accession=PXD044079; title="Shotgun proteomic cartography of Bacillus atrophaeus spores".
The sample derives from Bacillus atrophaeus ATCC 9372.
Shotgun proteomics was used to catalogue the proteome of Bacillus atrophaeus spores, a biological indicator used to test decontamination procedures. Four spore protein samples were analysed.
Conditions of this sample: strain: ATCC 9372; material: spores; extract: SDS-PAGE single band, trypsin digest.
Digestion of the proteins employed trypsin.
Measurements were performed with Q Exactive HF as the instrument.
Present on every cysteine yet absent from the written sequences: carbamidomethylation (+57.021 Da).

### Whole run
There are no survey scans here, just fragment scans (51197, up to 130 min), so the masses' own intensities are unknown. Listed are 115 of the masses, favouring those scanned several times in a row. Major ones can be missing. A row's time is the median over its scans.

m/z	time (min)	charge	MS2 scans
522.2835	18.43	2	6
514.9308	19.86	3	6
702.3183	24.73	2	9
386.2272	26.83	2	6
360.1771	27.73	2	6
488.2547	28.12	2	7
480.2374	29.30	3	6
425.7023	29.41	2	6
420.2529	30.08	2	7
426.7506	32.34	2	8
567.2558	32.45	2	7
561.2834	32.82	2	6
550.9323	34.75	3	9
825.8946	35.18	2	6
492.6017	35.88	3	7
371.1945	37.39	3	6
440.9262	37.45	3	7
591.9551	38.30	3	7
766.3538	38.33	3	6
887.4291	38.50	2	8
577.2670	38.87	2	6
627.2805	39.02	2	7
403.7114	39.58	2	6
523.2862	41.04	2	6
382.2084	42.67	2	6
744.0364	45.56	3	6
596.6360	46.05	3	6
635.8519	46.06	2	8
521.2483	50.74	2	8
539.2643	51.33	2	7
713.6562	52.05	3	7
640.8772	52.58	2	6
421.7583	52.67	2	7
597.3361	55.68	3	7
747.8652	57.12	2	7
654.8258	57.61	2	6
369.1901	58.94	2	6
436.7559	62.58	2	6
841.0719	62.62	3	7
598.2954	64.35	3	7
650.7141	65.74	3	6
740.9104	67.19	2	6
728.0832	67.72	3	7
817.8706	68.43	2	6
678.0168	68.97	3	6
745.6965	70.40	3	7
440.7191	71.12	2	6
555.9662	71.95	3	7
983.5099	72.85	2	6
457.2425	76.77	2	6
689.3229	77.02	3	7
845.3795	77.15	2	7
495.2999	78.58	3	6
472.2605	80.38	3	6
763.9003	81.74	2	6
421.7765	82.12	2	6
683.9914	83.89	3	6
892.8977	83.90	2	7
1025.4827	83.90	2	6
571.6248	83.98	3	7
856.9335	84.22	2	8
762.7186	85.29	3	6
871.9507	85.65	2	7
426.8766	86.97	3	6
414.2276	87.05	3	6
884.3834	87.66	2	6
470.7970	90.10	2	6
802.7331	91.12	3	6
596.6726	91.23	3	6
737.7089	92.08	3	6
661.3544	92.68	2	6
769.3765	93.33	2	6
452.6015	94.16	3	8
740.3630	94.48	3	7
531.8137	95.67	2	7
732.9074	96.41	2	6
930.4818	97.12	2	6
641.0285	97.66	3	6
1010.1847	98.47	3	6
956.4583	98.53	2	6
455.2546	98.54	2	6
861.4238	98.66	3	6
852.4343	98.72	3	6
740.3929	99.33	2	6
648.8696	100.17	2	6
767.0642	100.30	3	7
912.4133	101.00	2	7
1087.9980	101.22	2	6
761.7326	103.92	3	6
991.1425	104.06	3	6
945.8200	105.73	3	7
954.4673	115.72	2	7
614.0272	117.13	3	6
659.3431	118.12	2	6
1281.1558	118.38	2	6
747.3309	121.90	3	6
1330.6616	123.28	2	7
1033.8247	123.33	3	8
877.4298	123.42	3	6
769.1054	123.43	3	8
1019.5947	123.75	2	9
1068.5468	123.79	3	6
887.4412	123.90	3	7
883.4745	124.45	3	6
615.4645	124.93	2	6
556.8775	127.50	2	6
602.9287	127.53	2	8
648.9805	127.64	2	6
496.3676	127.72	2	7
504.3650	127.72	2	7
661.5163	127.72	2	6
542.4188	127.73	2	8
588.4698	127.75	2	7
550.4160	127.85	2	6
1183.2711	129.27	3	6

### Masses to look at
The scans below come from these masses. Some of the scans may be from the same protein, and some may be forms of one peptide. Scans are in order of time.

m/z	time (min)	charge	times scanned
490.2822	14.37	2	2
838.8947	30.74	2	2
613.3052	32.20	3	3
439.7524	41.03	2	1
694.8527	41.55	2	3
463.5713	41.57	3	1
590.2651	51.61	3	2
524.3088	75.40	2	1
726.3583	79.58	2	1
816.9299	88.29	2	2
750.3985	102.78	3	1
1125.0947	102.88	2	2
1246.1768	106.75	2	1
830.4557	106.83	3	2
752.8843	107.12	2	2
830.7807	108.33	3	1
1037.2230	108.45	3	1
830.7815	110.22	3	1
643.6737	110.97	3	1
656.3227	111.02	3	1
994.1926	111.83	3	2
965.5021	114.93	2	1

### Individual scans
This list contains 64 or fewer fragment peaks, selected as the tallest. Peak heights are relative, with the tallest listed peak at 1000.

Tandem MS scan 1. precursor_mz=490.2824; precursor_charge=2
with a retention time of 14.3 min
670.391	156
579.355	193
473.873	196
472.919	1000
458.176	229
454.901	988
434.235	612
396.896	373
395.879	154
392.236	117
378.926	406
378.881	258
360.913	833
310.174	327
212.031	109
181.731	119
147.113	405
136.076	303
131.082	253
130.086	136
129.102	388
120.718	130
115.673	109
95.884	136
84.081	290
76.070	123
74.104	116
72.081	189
Fragment ions: 147.11 y1+; 310.17 y2+; 579.36 y5+; 670.39 b7+; 129.10 y1-H2O+; 130.09 y1-NH3+; 131.08 a2+; 72.08 immonium V; 84.08 immonium K-NH3; 136.08 immonium Y
Top candidate: SANKAVVYK
ID confidence: good, 90%
Other candidates: -
From: Dehydrogenase (BATR1942_18190, A0ABM5M369)

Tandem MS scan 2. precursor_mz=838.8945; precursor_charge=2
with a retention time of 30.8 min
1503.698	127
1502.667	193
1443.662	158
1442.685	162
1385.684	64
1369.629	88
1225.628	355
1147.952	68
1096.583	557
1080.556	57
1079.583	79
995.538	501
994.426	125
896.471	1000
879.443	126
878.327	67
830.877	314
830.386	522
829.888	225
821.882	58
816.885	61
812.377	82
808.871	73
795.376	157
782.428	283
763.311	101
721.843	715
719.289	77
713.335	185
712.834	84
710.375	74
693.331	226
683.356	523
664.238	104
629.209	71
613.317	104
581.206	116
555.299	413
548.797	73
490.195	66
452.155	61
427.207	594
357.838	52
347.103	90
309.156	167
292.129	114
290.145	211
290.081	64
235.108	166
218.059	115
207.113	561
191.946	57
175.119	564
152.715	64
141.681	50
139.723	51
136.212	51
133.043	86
Fragment ions: 175.12 y1+; 290.15 y2+; 427.21 y3+; 555.30 y4+; 683.36 y5+; 782.43 y6+; 896.47 y7+; 995.54 y8+; 1096.58 y9+; 548.80 y9++; 1225.63 y10+; 613.32 y10++; 693.33 y11++; 1442.69 y12+; 721.84 y12++; 795.38 y13++; 235.11 b2+; 292.13 b3+; 452.16 b4+; 581.21 b5+; 994.43 b9+; 1502.67 b13+; 879.44 y7-NH3+; 712.83 y12-H2O++; 713.34 y12-NH3++; 664.24 b6-H2O+; 763.31 b7-H2O+; 878.33 b8-NH3+; 1369.63 b12-H2O+; 207.11 a2+; 829.89 precursor-H2O++; 830.39 precursor-NH3++; 218.06 int(GC); 290.08 int(CE); 347.10 int(GCE); 490.20 int(CETV); 133.04 immonium C(cam)
Top candidate: SFGCETVNVQKHDR
ID confidence: firm, 99%
Other candidates: -
From: Dehydrogenase (BATR1942_18190, A0ABM5M369)

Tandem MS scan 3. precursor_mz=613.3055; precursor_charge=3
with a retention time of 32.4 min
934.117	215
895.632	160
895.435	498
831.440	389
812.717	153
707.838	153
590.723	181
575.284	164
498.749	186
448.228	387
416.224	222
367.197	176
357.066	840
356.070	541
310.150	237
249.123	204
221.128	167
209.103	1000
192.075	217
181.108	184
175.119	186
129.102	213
Fragment ions: 175.12 y1+; 895.44 y7+; 448.23 y7++; 498.75 y8++; 209.10 b2+; 310.15 b3+; 831.44 y7-CH4SO+; 416.22 y7-CH4SO++; 181.11 a2+; 221.13 int(TF-CO); 249.12 int(TF)
Top candidate: AHTFVTGQTPAM(+15.99)KYNR
ID confidence: good, 90%
Other candidates: -
From: Dehydrogenase (BATR1942_18190, A0ABM5M369)

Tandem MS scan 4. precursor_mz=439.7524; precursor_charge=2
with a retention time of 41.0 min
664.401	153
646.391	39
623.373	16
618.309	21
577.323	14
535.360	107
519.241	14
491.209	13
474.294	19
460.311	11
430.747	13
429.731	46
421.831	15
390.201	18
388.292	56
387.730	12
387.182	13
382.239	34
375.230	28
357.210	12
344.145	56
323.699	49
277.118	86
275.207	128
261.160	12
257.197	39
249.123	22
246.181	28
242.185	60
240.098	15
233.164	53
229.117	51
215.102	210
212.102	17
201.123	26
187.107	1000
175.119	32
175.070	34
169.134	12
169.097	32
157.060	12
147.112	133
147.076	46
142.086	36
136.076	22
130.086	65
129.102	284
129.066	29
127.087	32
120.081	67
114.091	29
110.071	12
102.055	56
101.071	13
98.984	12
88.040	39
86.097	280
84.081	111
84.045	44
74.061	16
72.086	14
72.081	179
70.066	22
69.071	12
Fragment ions: 147.11 y1+; 275.21 y2+; 388.29 y3+; 535.36 y4+; 664.40 y5+; 382.24 y6++; 215.10 b2+; 344.15 b3+; 491.21 b4+; 129.10 y1-H2O+; 130.09 y1-NH3+; 257.20 y2-H2O+; 646.39 y5-H2O+; 323.70 y5-H2O++; 88.04 a1+; 187.11 a2+; 430.75 precursor-H2O++; 201.12 int(VE-CO); 229.12 int(VE); 233.16 int(FI-CO); 242.19 int(IK); 249.12 int(EF-CO); 261.16 int(FI); 277.12 int(EF); 390.20 int(EFI); 72.08 immonium V; 84.05 immonium E-H2O; 84.08 immonium K-NH3; 86.10 immonium L/I; 102.06 immonium E; 120.08 immonium F
Top candidate: DVEFIKK
ID confidence: firm, 99%
Other candidates: -
From: Dehydrogenase (BATR1942_18190, A0ABM5M369)

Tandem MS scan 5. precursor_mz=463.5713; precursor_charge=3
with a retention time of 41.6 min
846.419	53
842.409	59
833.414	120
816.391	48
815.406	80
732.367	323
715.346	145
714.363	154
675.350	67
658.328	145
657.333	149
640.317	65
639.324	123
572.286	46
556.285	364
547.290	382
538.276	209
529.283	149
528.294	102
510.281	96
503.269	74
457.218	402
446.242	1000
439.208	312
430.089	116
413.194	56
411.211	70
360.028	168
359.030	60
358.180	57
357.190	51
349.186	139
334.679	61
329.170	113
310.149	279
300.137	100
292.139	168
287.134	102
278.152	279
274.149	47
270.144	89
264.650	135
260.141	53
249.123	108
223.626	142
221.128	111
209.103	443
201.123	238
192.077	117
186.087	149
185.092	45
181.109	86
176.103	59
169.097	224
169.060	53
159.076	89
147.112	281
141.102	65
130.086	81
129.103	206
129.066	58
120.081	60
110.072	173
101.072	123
Against scan 3, this peptide measures about 449.20 Da lighter. Shared peaks include scan 3's b2+ and b3+. Moved by the same mass, divided by the ion's charge: that scan's y7+ to 446.24 (y4+ here), y7++ to 223.63 (y4++ here), y8++ to 274.15 (y5++ here).
Fragment ions: 147.11 y1+; 278.15 y2+; 349.19 y3+; 446.24 y4+; 223.63 y4++; 547.29 y5+; 274.15 y5++; 675.35 y6+; 732.37 y7+; 833.41 y8+; 209.10 b2+; 310.15 b3+; 457.22 b4+; 556.29 b5+; 657.33 b6+; 329.17 b6++; 714.36 b7+; 842.41 b8+; 129.10 y1-H2O+; 130.09 y1-NH3+; 260.14 y2-H2O+; 529.28 y5-H2O+; 658.33 y6-NH3+; 715.35 y7-NH3+; 815.41 y8-H2O+; 816.39 y8-NH3+; 292.14 b3-H2O+; 439.21 b4-H2O+; 538.28 b5-H2O+; 639.32 b6-H2O+; 413.19 b8-NH3++; 181.11 a2+; 528.29 a5+; 141.10 int(PA-CO); 159.08 int(TG); 169.10 int(PA); 186.09 int(GQ); 201.12 int(VT); 221.13 int(TF-CO); 249.12 int(TF); 270.14 int(TPA); 287.13 int(TGQ); 300.14 int(PAM); 101.07 immonium Q; 110.07 immonium H; 120.08 immonium F
Top candidate: AHTFVTGQTPAMK
ID confidence: firm, 99%
Other candidates: -
From: Dehydrogenase (BATR1942_18190, A0ABM5M369)

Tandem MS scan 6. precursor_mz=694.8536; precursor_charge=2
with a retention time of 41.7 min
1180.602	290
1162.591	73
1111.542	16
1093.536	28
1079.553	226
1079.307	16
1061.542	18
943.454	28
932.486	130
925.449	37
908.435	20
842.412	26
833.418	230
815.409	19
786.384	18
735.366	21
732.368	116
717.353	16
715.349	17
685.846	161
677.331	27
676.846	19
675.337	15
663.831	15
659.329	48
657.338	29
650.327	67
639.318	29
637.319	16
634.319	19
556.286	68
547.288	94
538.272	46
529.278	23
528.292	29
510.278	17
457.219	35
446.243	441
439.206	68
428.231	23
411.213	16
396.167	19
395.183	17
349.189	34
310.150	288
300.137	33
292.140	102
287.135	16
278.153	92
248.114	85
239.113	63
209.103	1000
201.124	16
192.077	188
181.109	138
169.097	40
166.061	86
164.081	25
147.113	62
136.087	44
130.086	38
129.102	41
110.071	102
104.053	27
Same neutral mass as scan 5, in a different charge state and at about the same time. Shared peaks include that scan's b8+, y1+, y2+, y3+, y4+, y5+, y7+ and y8+.
Fragment ions: 147.11 y1+; 278.15 y2+; 349.19 y3+; 446.24 y4+; 547.29 y5+; 732.37 y7+; 833.42 y8+; 932.49 y9+; 1079.55 y10+; 1180.60 y11+; 659.33 y12++; 209.10 b2+; 310.15 b3+; 457.22 b4+; 556.29 b5+; 657.34 b6+; 842.41 b8+; 943.45 b9+; 1111.54 b11+; 129.10 y1-H2O+; 130.09 y1-NH3+; 428.23 y4-H2O+; 529.28 y5-H2O+; 715.35 y7-NH3+; 815.41 y8-H2O+; 1061.54 y10-H2O+; 1162.59 y11-H2O+; 650.33 y12-H2O++; 292.14 b3-H2O+; 439.21 b4-H2O+; 538.27 b5-H2O+; 639.32 b6-H2O+; 925.45 b9-H2O+; 1093.54 b11-H2O+; 181.11 a2+; 528.29 a5+; 685.85 precursor-H2O++; 169.10 int(PA); 201.12 int(VT); 239.11 int(HT); 287.14 int(TGQ); 300.14 int(PAM); 104.05 immonium M; 110.07 immonium H
Top candidate: AHTFVTGQTPAMK
ID confidence: firm, 99%
Other candidates: -
From: Dehydrogenase (BATR1942_18190, A0ABM5M369)

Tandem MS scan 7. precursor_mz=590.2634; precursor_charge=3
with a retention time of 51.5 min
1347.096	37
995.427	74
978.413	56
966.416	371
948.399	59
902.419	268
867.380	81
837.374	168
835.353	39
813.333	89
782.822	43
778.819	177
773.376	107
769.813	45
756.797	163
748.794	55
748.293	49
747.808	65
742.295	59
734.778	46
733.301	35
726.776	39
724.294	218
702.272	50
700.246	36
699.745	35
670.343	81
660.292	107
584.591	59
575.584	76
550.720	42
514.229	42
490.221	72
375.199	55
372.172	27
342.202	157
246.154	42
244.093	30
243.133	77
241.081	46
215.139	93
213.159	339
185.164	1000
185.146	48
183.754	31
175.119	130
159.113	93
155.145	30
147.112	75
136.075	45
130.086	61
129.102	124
Fragment ions: 175.12 y1+; 670.34 y5+; 778.82 y13++; 835.35 y14++; 213.16 b2+; 748.29 b13++; 769.81 y13-H2O++; 185.16 a2+; 584.59 precursor-NH3+++; 748.79 b13++ isotope
Top candidate: VITTNICGSDQHMVR with a calcium ion in place of two protons (+37.947 Da); the site is not settled
ID confidence: tentative, 40%
Other candidates: -
From: Dehydrogenase (BATR1942_18190, A0ABM5M369), if the peptide is right

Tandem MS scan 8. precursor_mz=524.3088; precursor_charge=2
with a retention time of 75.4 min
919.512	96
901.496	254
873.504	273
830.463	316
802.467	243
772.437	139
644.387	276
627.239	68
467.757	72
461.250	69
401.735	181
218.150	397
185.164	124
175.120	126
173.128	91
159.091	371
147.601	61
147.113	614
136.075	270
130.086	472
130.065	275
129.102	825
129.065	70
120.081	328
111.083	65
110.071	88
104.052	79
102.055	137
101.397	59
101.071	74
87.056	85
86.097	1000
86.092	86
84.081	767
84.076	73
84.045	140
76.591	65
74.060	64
Fragment ions: 147.11 y1+; 218.15 y2+; 461.25 y4+; 644.39 b6+; 830.46 b7+; 901.50 b8+; 129.10 y1-H2O+; 130.09 y1-NH3+; 802.47 a7+; 873.50 a8+; 84.08 immonium K-NH3; 86.10 immonium L/I; 120.08 immonium F; 159.09 immonium W
Top candidate: IRFGLGWAK
ID confidence: firm, 99%
Other candidates: -
From: Dehydrogenase (BATR1942_18190, A0ABM5M369)

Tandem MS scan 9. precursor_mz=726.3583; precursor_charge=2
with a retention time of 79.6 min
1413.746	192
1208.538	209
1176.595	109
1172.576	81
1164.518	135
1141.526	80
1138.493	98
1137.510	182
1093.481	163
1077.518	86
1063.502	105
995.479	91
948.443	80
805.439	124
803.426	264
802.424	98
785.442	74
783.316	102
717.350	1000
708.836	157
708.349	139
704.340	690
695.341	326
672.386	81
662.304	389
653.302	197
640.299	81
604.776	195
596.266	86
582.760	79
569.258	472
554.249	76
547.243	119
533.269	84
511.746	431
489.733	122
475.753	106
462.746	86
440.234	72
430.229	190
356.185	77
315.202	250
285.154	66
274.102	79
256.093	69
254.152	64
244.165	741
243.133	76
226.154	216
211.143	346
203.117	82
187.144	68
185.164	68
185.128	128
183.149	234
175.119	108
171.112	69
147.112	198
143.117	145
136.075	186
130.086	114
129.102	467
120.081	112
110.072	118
Fragment ions: 147.11 y1+; 244.17 y2+; 315.20 y3+; 430.23 y4+; 783.32 y7+; 171.11 b2+; 285.15 b3+; 1137.51 b11+; 1208.54 b12+; 129.10 y1-H2O+; 130.09 y1-NH3+; 226.15 y2-H2O+; 143.12 a2+; 717.35 precursor-H2O++
Top candidate: AVNATVISLDDAPK with a calcium ion in place of two protons (+37.947 Da); the site is not settled
ID confidence: good, 90%
Other candidates: -
From: Dehydrogenase (BATR1942_18190, A0ABM5M369)

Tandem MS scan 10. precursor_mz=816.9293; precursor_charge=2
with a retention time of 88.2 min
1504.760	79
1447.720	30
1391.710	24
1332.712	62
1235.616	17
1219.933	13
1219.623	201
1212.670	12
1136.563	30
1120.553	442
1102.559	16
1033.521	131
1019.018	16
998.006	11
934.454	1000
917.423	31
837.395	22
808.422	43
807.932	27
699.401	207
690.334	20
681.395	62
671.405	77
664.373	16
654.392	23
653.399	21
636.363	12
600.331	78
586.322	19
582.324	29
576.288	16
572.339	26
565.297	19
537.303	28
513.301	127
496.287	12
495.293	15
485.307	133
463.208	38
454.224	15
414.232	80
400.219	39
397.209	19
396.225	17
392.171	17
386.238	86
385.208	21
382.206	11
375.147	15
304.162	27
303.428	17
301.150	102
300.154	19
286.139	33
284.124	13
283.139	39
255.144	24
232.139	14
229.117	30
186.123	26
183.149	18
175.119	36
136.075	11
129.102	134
Fragment ions: 175.12 y1+; 232.14 y2+; 392.17 y3+; 463.21 y4+; 576.29 y5+; 690.33 y6+; 837.40 y7+; 934.45 y8+; 1033.52 y9+; 1120.55 y10+; 1219.62 y11+; 1332.71 y12+; 1447.72 y13+; 1504.76 y14+; 186.12 b2+; 301.15 b3+; 414.23 b4+; 513.30 b5+; 600.33 b6+; 699.40 b7+; 375.15 y3-NH3+; 917.42 y8-NH3+; 283.14 b3-H2O+; 284.12 b3-NH3+; 396.23 b4-H2O+; 397.21 b4-NH3+; 495.29 b5-H2O+; 582.32 b6-H2O+; 681.40 b7-H2O+; 386.24 a4+; 485.31 a5+; 572.34 a6+; 671.41 a7+; 807.93 precursor-H2O++; 808.42 precursor-NH3++; 229.12 int(DI); 286.14 int(GDI); 385.21 int(GDIV)
Top candidate: KGDIVSVPFNIACGR
ID confidence: firm, 99%
Other candidates: -
From: Dehydrogenase (BATR1942_18190, A0ABM5M369)

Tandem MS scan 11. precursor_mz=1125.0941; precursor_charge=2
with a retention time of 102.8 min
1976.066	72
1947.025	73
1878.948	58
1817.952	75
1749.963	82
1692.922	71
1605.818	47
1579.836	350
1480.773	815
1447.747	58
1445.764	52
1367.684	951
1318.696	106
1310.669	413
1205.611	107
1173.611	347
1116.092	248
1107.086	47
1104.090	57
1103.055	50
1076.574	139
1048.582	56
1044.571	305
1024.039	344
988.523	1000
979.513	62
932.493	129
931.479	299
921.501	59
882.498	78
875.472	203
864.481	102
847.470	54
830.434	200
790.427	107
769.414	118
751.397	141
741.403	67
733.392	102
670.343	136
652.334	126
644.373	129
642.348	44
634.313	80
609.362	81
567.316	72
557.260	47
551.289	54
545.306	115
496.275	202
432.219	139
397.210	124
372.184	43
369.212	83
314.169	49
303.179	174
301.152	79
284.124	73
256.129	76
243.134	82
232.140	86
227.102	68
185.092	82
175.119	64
Fragment ions: 175.12 y1+; 232.14 y2+; 303.18 y3+; 432.22 y4+; 545.31 y5+; 644.37 y6+; 830.43 y8+; 931.48 y9+; 1044.57 y10+; 1173.61 y11+; 1310.67 y12+; 1367.68 y13+; 1480.77 y14+; 1579.84 y15+; 790.43 y15++; 1692.92 y16+; 1749.96 y17+; 875.47 y17++; 1976.07 y19+; 988.52 y19++; 1024.04 y20++; 557.26 b6+; 670.34 b7+; 769.41 b8+; 882.50 b9+; 1076.57 b11+; 1205.61 b12+; 1318.70 b13+; 1605.82 b16+; 1817.95 b18+; 1947.03 b19+; 979.51 y19-H2O++; 185.09 b2-H2O+; 256.13 b3-H2O+; 652.33 b7-H2O+; 751.40 b8-H2O+; 864.48 b9-H2O+; 921.50 b10-H2O+; 642.35 a7+; 1048.58 a11+; 1116.09 precursor-H2O++; 227.10 int(PE); 243.13 int(EI); 284.12 int(PEG); 314.17 int(IEA); 397.21 int(PEGL); 496.28 int(PEGLV); 609.36 int(PEGLVL)
Top candidate: TTAPEGLVLGHEITGEVIEAGR
ID confidence: firm, 99%
Other candidates: -
From: Dehydrogenase (BATR1942_18190, A0ABM5M369)

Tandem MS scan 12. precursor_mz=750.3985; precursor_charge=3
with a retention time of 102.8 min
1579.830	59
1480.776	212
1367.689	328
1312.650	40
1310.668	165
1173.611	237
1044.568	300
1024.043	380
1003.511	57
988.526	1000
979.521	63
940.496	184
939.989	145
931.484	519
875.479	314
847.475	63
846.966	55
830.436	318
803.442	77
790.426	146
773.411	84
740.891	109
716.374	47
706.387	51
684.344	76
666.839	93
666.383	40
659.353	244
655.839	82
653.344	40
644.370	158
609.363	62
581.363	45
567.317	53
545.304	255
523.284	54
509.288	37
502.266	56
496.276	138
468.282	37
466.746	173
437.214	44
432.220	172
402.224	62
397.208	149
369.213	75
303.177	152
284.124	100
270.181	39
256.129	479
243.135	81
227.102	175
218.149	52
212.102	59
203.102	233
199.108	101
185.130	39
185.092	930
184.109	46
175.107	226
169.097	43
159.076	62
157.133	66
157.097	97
Same neutral mass as scan 11, at another charge and at about the same time. Recurring here: scan 11's y12+, y13+, y14+, y15+, y15++, y17++, y19++ and y20++.
Fragment ions: 303.18 y3+; 432.22 y4+; 545.30 y5+; 644.37 y6+; 773.41 y7+; 830.44 y8+; 931.48 y9+; 1044.57 y10+; 1173.61 y11+; 1310.67 y12+; 655.84 y12++; 1367.69 y13+; 684.34 y13++; 1480.78 y14+; 740.89 y14++; 1579.83 y15+; 790.43 y15++; 846.97 y16++; 875.48 y17++; 988.53 y19++; 659.35 y19+++; 1024.04 y20++; 203.10 b2+; 979.52 y19-H2O++; 185.09 b2-H2O+; 256.13 b3-H2O+; 175.11 a2+; 159.08 int(TG); 169.10 int(AP); 199.11 int(PE-CO); 227.10 int(PE); 243.14 int(EI); 270.18 int(GLV); 284.12 int(PEG); 397.21 int(PEGL); 437.21 int(LGHE); 496.28 int(PEGLV); 609.36 int(PEGLVL)
Top candidate: TTAPEGLVLGHEITGEVIEAGR
ID confidence: firm, 99%
Other candidates: -
From: Dehydrogenase (BATR1942_18190, A0ABM5M369)

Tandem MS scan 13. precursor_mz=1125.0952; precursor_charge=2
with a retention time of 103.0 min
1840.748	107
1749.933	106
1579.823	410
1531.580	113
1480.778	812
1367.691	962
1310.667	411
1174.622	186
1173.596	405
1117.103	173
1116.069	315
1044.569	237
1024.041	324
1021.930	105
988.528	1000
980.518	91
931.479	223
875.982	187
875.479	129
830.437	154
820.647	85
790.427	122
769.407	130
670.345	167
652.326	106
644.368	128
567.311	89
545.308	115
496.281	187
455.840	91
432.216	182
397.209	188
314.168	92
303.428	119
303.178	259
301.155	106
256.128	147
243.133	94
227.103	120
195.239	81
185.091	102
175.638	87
Same neutral mass as scan 12, at another charge and at about the same time. Recurring here: that scan's y12+, y13+, y14+, y15+, y15++, y17++, y19++ and y20++.
Fragment ions: 303.18 y3+; 432.22 y4+; 545.31 y5+; 644.37 y6+; 830.44 y8+; 931.48 y9+; 1044.57 y10+; 1173.60 y11+; 1310.67 y12+; 1367.69 y13+; 1480.78 y14+; 1579.82 y15+; 790.43 y15++; 1749.93 y17+; 875.48 y17++; 988.53 y19++; 1024.04 y20++; 670.35 b7+; 769.41 b8+; 185.09 b2-H2O+; 256.13 b3-H2O+; 652.33 b7-H2O+; 227.10 int(PE); 243.13 int(EI); 397.21 int(PEGL); 875.98 y17++ isotope
Top candidate: TTAPEGLVLGHEITGEVIEAGR
ID confidence: firm, 99%
Other candidates: -
From: Dehydrogenase (BATR1942_18190, A0ABM5M369)

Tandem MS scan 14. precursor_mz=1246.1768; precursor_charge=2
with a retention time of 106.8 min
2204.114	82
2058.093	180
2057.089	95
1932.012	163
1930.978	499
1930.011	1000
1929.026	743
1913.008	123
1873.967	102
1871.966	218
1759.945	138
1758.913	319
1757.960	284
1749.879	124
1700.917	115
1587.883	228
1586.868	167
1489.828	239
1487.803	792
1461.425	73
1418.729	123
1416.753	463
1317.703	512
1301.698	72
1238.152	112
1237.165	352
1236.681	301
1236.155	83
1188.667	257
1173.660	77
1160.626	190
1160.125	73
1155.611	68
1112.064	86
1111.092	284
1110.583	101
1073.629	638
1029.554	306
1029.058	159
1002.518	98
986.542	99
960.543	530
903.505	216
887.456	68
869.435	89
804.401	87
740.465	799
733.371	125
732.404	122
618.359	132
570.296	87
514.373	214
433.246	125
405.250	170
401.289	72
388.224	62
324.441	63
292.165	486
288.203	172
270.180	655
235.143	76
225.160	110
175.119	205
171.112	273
Fragment ions: 175.12 y1+; 288.20 y2+; 401.29 y3+; 514.37 y4+; 740.47 y6+; 960.54 y8+; 1073.63 y9+; 1188.67 y10+; 1317.70 y11+; 1416.75 y12+; 1487.80 y13+; 1586.87 y14+; 1700.92 y15+; 1757.96 y16+; 1871.97 y17+; 1929.03 y18+; 2057.09 y19+; 1029.06 y19++; 1110.58 y20++; 1160.13 y21++; 171.11 b2+; 270.18 b3+; 433.25 b4+; 618.36 b6+; 732.40 b7+; 1002.52 b10+; 1301.70 b13+; 1749.88 b17+; 1155.61 b12-NH3+; 405.25 a4+; 1236.16 precursor-H2O++; 1236.68 precursor-NH3++; 292.17 int(YK); 1029.55 y19++ isotope; 1111.09 y20++ isotope; 1160.63 y21++ isotope; 1587.88 y14+ isotope; 2058.09 y19+ isotope
Top candidate: AVVYKGNGNVAVEDIGYPELILR via the M+2 peak
ID confidence: firm, 99%
Other candidates: -
From: Dehydrogenase (BATR1942_18190, A0ABM5M369)

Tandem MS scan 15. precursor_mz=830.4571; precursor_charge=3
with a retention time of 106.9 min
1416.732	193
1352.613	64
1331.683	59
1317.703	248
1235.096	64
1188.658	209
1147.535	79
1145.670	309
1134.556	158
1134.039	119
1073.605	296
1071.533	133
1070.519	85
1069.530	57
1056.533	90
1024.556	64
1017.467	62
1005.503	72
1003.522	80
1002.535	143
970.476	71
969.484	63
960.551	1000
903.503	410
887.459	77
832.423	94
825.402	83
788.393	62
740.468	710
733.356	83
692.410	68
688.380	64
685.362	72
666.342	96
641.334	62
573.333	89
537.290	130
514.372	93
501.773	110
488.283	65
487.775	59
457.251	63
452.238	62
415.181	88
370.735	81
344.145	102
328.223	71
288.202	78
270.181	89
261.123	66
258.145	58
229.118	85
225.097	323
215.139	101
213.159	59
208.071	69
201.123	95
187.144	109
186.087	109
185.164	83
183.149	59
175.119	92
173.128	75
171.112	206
Fragment ions: 175.12 y1+; 288.20 y2+; 514.37 y4+; 740.47 y6+; 370.74 y6++; 960.55 y8+; 1188.66 y10+; 1317.70 y11+; 171.11 b2+; 270.18 b3+; 452.24 b9++; 1002.54 b10+; 501.77 b10++; 537.29 b11++; 201.12 int(VE-CO); 229.12 int(VE); 261.12 int(YP); 344.15 int(VED); 415.18 int(AVED)
Top candidate: AVVYKGNGNVAVEDIGYPELILR
ID confidence: good, 90%
Other candidates: -
From: Dehydrogenase (BATR1942_18190, A0ABM5M369)

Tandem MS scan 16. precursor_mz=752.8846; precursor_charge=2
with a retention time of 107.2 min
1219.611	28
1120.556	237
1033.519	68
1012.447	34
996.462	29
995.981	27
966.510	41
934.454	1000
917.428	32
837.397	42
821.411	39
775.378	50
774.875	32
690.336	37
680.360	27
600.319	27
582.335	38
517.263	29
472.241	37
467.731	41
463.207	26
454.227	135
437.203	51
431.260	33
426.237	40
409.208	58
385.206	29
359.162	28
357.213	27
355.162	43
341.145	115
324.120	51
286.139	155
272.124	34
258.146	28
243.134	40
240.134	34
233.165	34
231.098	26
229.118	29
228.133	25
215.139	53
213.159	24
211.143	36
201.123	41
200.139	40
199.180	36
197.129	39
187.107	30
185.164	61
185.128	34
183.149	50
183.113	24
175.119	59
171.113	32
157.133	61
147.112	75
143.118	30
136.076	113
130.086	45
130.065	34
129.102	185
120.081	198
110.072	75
Relative to scan 10, the neutral mass is about 128.09 Da lighter. Recurring here: that scan's y1+, y4+, y6+, y7+, y8+, y9+, y10+ and y11+. Shifted by that mass: scan 10's b4+ to 286.14 (b3+ here), b5+ to 385.21 (b4+ here), b6+ to 472.24 (b5+ here).
Fragment ions: 175.12 y1+; 463.21 y4+; 690.34 y6+; 837.40 y7+; 934.45 y8+; 467.73 y8++; 1033.52 y9+; 517.26 y9++; 1120.56 y10+; 1219.61 y11+; 286.14 b3+; 385.21 b4+; 472.24 b5+; 917.43 y8-NH3+; 454.23 b5-H2O+; 258.15 a3+; 357.21 a4+; 157.13 int(IA-CO); 185.13 int(IA); 185.16 int(IV-CO); 187.11 int(VS); 197.13 int(VP); 200.14 int(NI-CO); 201.12 int(DI-CO); 213.16 int(IV); 228.13 int(NI); 229.12 int(DI); 120.08 immonium F
Top candidate: GDIVSVPFNIACGR
ID confidence: firm, 99%
Other candidates: -
From: Dehydrogenase (BATR1942_18190, A0ABM5M369)

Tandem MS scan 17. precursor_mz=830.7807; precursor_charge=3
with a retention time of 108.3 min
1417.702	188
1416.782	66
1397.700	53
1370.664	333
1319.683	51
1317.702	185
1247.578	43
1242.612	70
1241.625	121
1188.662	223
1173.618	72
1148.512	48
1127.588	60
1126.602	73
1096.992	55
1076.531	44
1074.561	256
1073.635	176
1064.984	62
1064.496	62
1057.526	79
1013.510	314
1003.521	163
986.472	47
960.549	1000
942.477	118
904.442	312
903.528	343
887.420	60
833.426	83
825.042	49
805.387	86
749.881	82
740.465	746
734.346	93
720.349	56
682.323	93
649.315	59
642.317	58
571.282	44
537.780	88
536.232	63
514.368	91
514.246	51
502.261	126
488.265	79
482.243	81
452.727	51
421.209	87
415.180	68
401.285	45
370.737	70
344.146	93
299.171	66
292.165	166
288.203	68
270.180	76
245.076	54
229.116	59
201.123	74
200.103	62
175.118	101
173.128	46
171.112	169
Compared with scan 15, the neutral mass is about 0.97 Da heavier. Shared peaks include scan 15's y1+, y2+, y4+, y6+, y6++, y8+, y10+ and y11+. Shifted by that mass, divided by the ion's charge: that scan's b9++ to 452.73, b10+ to 1003.52, b10++ to 502.26, b11++ to 537.78.
Fragment ions: 175.12 y1+; 288.20 y2+; 401.29 y3+; 514.37 y4+; 740.47 y6+; 370.74 y6++; 903.53 y7+; 960.55 y8+; 1073.64 y9+; 1188.66 y10+; 1317.70 y11+; 1416.78 y12+; 171.11 b2+; 270.18 b3+; 904.44 b9+; 452.73 b9++; 1003.52 b10+; 502.26 b10++; 1074.56 b11+; 537.78 b11++; 1173.62 b12+; 1417.70 b14+; 887.42 b9-NH3+; 1057.53 b11-NH3+; 201.12 int(VE-CO); 229.12 int(VE); 245.08 int(ED); 292.17 int(YK); 344.15 int(VED); 415.18 int(AVED)
Top candidate: AVVYKGN(+0.98)GNVAVEDIGYPELILR
ID confidence: good, 85%
Other candidates: AVVYKGNGN(+0.98)VAVEDIGYPELILR, speculative, 10%
The site of the modification is ambiguous.
From: Dehydrogenase (BATR1942_18190, A0ABM5M369)

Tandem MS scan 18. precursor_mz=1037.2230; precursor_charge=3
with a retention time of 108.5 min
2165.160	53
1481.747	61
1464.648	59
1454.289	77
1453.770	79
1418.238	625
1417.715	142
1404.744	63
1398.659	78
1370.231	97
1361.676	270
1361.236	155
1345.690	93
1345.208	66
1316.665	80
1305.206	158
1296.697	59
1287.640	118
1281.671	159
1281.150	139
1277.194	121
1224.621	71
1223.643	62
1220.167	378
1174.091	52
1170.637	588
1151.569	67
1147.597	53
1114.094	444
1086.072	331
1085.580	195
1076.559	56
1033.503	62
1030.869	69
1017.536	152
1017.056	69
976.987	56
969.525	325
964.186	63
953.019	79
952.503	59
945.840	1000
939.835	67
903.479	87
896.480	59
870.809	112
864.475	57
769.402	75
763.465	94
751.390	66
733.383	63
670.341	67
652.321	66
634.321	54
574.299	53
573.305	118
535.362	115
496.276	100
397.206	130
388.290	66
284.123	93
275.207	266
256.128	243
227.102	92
Fragment ions: 275.21 y2+; 388.29 y3+; 535.36 y4+; 763.47 y6+; 1017.06 y18++; 1085.58 y19++; 1114.09 y20++; 1170.64 y21++; 1220.17 y22++; 1305.21 y24++; 1418.24 y26++; 945.84 y26+++; 1453.77 y27++; 969.53 y27+++; 670.34 b7+; 769.40 b8+; 1076.56 b11+; 1287.64 b25++; 1417.72 b27++; 1481.75 b28++; 573.31 y10-NH3++; 1296.70 y24-NH3++; 1361.24 y25-NH3++; 256.13 b3-H2O+; 652.32 b7-H2O+; 751.39 b8-H2O+; 864.48 b9-H2O+; 1030.87 precursor-H2O+++; 227.10 int(PE); 284.12 int(PEG); 397.21 int(PEGL); 496.28 int(PEGLV); 1086.07 y19++ isotope
Top candidate: TTAPEGLVLGHEITGEVIEAGRDVEFIKK via the M+1 peak
ID confidence: good, 90%
Other candidates: -
From: Dehydrogenase (BATR1942_18190, A0ABM5M369)

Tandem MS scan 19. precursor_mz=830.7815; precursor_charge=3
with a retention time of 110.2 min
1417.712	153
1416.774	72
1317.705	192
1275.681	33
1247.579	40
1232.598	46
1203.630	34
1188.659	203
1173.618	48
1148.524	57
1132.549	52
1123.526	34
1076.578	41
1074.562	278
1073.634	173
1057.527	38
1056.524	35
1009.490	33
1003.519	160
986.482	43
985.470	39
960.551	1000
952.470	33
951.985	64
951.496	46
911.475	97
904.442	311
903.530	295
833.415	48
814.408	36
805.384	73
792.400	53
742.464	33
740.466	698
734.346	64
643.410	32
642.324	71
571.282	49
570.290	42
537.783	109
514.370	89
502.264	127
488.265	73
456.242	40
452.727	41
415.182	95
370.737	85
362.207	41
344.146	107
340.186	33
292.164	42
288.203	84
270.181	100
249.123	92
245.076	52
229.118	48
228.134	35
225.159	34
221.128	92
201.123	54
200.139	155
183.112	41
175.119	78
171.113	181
Same precursor as scan 17, but 2 min later. Shared peaks include that scan's y6+, y6++, y7+, y8+, y9+, y10+, y11+ and y12+.
Fragment ions: 175.12 y1+; 288.20 y2+; 514.37 y4+; 643.41 y5+; 740.47 y6+; 370.74 y6++; 903.53 y7+; 960.55 y8+; 1073.63 y9+; 1188.66 y10+; 1317.71 y11+; 1416.77 y12+; 171.11 b2+; 270.18 b3+; 452.73 b9++; 1003.52 b10+; 502.26 b10++; 1074.56 b11+; 537.78 b11++; 1173.62 b12+; 1057.53 b11-NH3+; 201.12 int(VE-CO); 229.12 int(VE); 245.08 int(ED); 292.16 int(YK); 340.19 int(PEL); 344.15 int(VED); 362.21 int(VVY); 415.18 int(AVED)
Top candidate: AVVYKGN(+0.98)GNVAVEDIGYPELILR
ID confidence: good, 85%
Other candidates: AVVYKGNGN(+0.98)VAVEDIGYPELILR, speculative, 10%
The site of the modification is ambiguous.
From: Dehydrogenase (BATR1942_18190, A0ABM5M369)

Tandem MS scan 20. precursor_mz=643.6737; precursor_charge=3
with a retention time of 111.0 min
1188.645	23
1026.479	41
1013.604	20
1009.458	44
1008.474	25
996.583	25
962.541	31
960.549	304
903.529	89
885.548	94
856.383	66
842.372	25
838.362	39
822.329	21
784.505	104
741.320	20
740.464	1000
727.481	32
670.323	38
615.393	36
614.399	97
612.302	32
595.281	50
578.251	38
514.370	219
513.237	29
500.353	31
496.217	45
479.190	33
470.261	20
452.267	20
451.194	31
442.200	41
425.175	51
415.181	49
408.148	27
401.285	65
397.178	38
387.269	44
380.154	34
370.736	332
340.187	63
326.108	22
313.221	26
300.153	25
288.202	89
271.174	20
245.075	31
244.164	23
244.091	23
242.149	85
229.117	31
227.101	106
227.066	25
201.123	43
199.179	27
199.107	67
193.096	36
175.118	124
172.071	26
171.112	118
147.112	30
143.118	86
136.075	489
Against scan 15, the neutral mass is about 560.35 Da lighter. Shared peaks include that scan's y1+, y2+, y4+, y6+, y6++, y8+ and y10+.
Fragment ions: 175.12 y1+; 288.20 y2+; 401.29 y3+; 514.37 y4+; 740.46 y6+; 370.74 y6++; 903.53 y7+; 452.27 y7++; 960.55 y8+; 1188.65 y10+; 172.07 b2+; 442.20 b5+; 513.24 b6+; 612.30 b7+; 856.38 b9+; 1026.48 b11+; 271.17 y2-NH3+; 326.11 b4-NH3+; 425.18 b5-NH3+; 496.22 b6-NH3+; 595.28 b7-NH3+; 838.36 b9-H2O+; 1008.47 b11-H2O+; 1009.46 b11-NH3+; 199.11 int(PE-CO); 201.12 int(VE-CO); 227.07 int(ED-H2O); 227.10 int(PE); 229.12 int(VE); 245.08 int(ED); 300.15 int(AVE); 340.19 int(PEL); 415.18 int(AVED); 136.08 immonium Y
Top candidate: GNGNVAVEDIGYPELILR
ID confidence: firm, 99%
Other candidates: -
From: Dehydrogenase (BATR1942_18190, A0ABM5M369)
Probable co-eluting peptide: VAAVEAEGDAQTGINIVLR, 3+, precursor 642.68. Ions: 171.11 b2+; 242.15 b3+; 387.27 y3+; 470.26 b5+; 500.35 y4+; 614.40 y5+; 727.48 y6+; 784.51 y7+; 885.55 y8+; 1013.60 y9+

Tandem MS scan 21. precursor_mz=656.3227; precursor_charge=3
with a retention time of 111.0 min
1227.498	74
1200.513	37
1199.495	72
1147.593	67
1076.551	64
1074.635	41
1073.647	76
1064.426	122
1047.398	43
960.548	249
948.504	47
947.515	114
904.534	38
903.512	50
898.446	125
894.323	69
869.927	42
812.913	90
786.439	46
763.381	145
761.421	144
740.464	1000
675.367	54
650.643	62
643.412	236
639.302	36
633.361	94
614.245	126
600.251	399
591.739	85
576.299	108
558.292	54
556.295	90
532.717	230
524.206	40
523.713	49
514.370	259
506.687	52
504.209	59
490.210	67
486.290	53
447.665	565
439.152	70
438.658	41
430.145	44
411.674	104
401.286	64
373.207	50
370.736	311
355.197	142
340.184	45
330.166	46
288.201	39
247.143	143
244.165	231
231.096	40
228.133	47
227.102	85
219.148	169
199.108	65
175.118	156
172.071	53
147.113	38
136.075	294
Relative to scan 20, this peptide measures about 37.95 Da heavier. Recurring here: that scan's b2+, y1+, y2+, y3+, y4+, y6+, y6++ and y8+. Shifted by that mass: that scan's b9+ to 894.32, b11+ to 1064.43.
Fragment ions: 175.12 y1+; 288.20 y2+; 401.29 y3+; 514.37 y4+; 643.41 y5+; 740.46 y6+; 370.74 y6++; 960.55 y8+; 763.38 y13++; 812.91 y14++; 898.45 y16++; 172.07 b2+; 894.32 b9+; 1064.43 b11+; 1227.50 b12+; 1047.40 b11-NH3+; 1199.50 a12+; 650.64 precursor-NH3+++; 199.11 int(PE-CO); 227.10 int(PE); 340.18 int(PEL); 136.08 immonium Y
Top candidate: GNGNVAVEDIGYPELILR plus a calcium ion in place of two protons (+37.947 Da), site not determined
ID confidence: good, 90%
Other candidates: -
From: Dehydrogenase (BATR1942_18190, A0ABM5M369)

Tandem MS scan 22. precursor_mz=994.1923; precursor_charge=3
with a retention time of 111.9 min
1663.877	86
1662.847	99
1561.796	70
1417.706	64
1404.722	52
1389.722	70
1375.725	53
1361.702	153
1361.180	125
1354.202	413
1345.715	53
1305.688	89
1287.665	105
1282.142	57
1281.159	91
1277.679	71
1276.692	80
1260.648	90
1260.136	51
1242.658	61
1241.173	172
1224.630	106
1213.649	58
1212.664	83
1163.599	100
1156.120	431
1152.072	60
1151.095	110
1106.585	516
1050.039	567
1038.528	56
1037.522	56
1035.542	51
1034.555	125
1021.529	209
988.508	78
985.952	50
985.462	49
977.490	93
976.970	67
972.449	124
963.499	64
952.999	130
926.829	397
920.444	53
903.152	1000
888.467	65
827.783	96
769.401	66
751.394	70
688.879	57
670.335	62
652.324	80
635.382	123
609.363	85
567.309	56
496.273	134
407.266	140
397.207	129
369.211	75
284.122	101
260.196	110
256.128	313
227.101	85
Relative to scan 13, this peptide measures about 731.38 Da heavier. Shared peaks include that scan's b7+ and b8+. Moved by the same mass: scan 13's y3+ to 1034.56 (y9+ here), y4+ to 1163.60 (y10+ here), y5+ to 1276.69 (y11+ here), y8+ to 1561.80 (y14+ here), y9+ to 1662.85 (y15+ here).
Fragment ions: 260.20 y2+; 407.27 y3+; 635.38 y5+; 1034.56 y9+; 1163.60 y10+; 1276.69 y11+; 1561.80 y14+; 1662.85 y15+; 888.47 y16++; 953.00 y17++; 1021.53 y18++; 1050.04 y19++; 1106.59 y20++; 1156.12 y21++; 1212.66 y22++; 1241.17 y23++; 1305.69 y24++; 1354.20 y25++; 1389.72 y26++; 926.83 y26+++; 670.34 b7+; 769.40 b8+; 1287.67 b25++; 1361.18 b26++; 1417.71 b27++; 1345.72 y25-NH3++; 256.13 b3-H2O+; 652.32 b7-H2O+; 751.39 b8-H2O+; 988.51 precursor-NH3+++; 227.10 int(PE); 284.12 int(PEG); 397.21 int(PEGL); 496.27 int(PEGLV); 609.36 int(PEGLVL)
Top candidate: TTAPEGLVLGHEITGEVIEAGRDVEFIK
ID confidence: firm, 99%
Other candidates: -
From: Dehydrogenase (BATR1942_18190, A0ABM5M369)

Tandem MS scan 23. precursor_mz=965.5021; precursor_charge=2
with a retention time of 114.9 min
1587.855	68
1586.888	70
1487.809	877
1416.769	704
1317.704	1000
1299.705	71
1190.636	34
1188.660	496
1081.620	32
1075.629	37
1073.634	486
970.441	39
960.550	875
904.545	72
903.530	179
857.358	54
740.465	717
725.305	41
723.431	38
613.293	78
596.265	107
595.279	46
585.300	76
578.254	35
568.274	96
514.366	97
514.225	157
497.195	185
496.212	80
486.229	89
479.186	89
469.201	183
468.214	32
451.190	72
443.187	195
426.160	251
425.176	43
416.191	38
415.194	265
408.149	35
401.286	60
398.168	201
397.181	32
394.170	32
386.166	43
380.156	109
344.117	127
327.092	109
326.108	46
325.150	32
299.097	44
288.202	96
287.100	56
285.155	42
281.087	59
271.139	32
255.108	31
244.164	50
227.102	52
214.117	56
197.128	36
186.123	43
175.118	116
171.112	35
Compared with scan 20, this peptide measures about 0.99 Da heavier. Recurring here: scan 20's y1+, y2+, y3+, y4+, y6+, y7+, y8+ and y10+. Shifted by that mass: scan 20's b5+ to 443.19, b6+ to 514.23, b7+ to 613.29, b9+ to 857.36.
Fragment ions: 175.12 y1+; 288.20 y2+; 401.29 y3+; 514.37 y4+; 740.47 y6+; 903.53 y7+; 960.55 y8+; 1073.63 y9+; 1188.66 y10+; 1317.70 y11+; 1416.77 y12+; 1487.81 y13+; 1586.89 y14+; 344.12 b4+; 443.19 b5+; 514.23 b6+; 613.29 b7+; 857.36 b9+; 970.44 b10+; 723.43 y6-NH3+; 326.11 b4-H2O+; 327.09 b4-NH3+; 425.18 b5-H2O+; 426.16 b5-NH3+; 496.21 b6-H2O+; 497.20 b6-NH3+; 595.28 b7-H2O+; 596.27 b7-NH3+; 725.31 b8-NH3+; 415.19 a5+; 486.23 a6+; 585.30 a7+; 171.11 int(VA); 186.12 int(NV-CO); 214.12 int(NV); 227.10 int(PE); 271.14 int(GNV); 285.16 int(NVA); 287.10 int(N(+0.98)GN); 386.17 int(N(+0.98)GNV)
Top candidate: GN(+0.98)GNVAVEDIGYPELILR
ID confidence: firm, 98%
Other candidates: -
From: Dehydrogenase (BATR1942_18190, A0ABM5M369)

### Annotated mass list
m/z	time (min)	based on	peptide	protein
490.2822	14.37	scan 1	SANKAVVYK	Dehydrogenase (A0ABM5M369)
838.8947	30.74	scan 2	SFGCETVNVQKHDR	Dehydrogenase (A0ABM5M369)
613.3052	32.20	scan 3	AHTFVTGQTPAM(+15.99)KYNR	Dehydrogenase (A0ABM5M369)
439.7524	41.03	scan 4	DVEFIKK	Dehydrogenase (A0ABM5M369)
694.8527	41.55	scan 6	AHTFVTGQTPAMK	Dehydrogenase (A0ABM5M369)
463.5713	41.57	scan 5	AHTFVTGQTPAMK	Dehydrogenase (A0ABM5M369)
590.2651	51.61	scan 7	VITTNICGSDQHMVR with a calcium ion in place of two protons (+37.947 Da) (unlocalised) (only a guess)	Dehydrogenase (A0ABM5M369), if the peptide is right
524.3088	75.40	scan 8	IRFGLGWAK	Dehydrogenase (A0ABM5M369)
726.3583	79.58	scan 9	AVNATVISLDDAPK with a calcium ion in place of two protons (+37.947 Da); the site is not settled	Dehydrogenase (A0ABM5M369)
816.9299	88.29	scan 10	KGDIVSVPFNIACGR	Dehydrogenase (A0ABM5M369)
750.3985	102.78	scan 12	TTAPEGLVLGHEITGEVIEAGR	Dehydrogenase (A0ABM5M369)
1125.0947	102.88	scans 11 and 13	TTAPEGLVLGHEITGEVIEAGR	Dehydrogenase (A0ABM5M369)
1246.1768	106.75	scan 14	AVVYKGNGNVAVEDIGYPELILR via the M+2 peak	Dehydrogenase (A0ABM5M369)
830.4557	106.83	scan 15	AVVYKGNGNVAVEDIGYPELILR	Dehydrogenase (A0ABM5M369)
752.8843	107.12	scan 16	GDIVSVPFNIACGR	Dehydrogenase (A0ABM5M369)
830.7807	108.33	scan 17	AVVYKGN(+0.98)GNVAVEDIGYPELILR (site uncertain)	Dehydrogenase (A0ABM5M369)
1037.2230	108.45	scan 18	TTAPEGLVLGHEITGEVIEAGRDVEFIKK via the M+1 peak	Dehydrogenase (A0ABM5M369)
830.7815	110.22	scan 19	AVVYKGN(+0.98)GNVAVEDIGYPELILR (site uncertain)	Dehydrogenase (A0ABM5M369)
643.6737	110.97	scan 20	GNGNVAVEDIGYPELILR	Dehydrogenase (A0ABM5M369)
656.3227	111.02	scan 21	GNGNVAVEDIGYPELILR plus a calcium ion in place of two protons (+37.947 Da), site not determined	Dehydrogenase (A0ABM5M369)
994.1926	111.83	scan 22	TTAPEGLVLGHEITGEVIEAGRDVEFIK	Dehydrogenase (A0ABM5M369)
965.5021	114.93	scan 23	GN(+0.98)GNVAVEDIGYPELILR	Dehydrogenase (A0ABM5M369)

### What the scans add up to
- Scans 1, 2, 3, 4, 5, 6, 8, 9, 10, 11, 12, 13, 14, 15, 16, 17, 18, 19, 20, 21, 22 and 23: 14 peptides of Dehydrogenase (BATR1942_18190, A0ABM5M369). These scans cover residues 2-28, 67-109, 238-251, 328-352 and 368-381 of its 403 residues. Scan 7 may belong here too.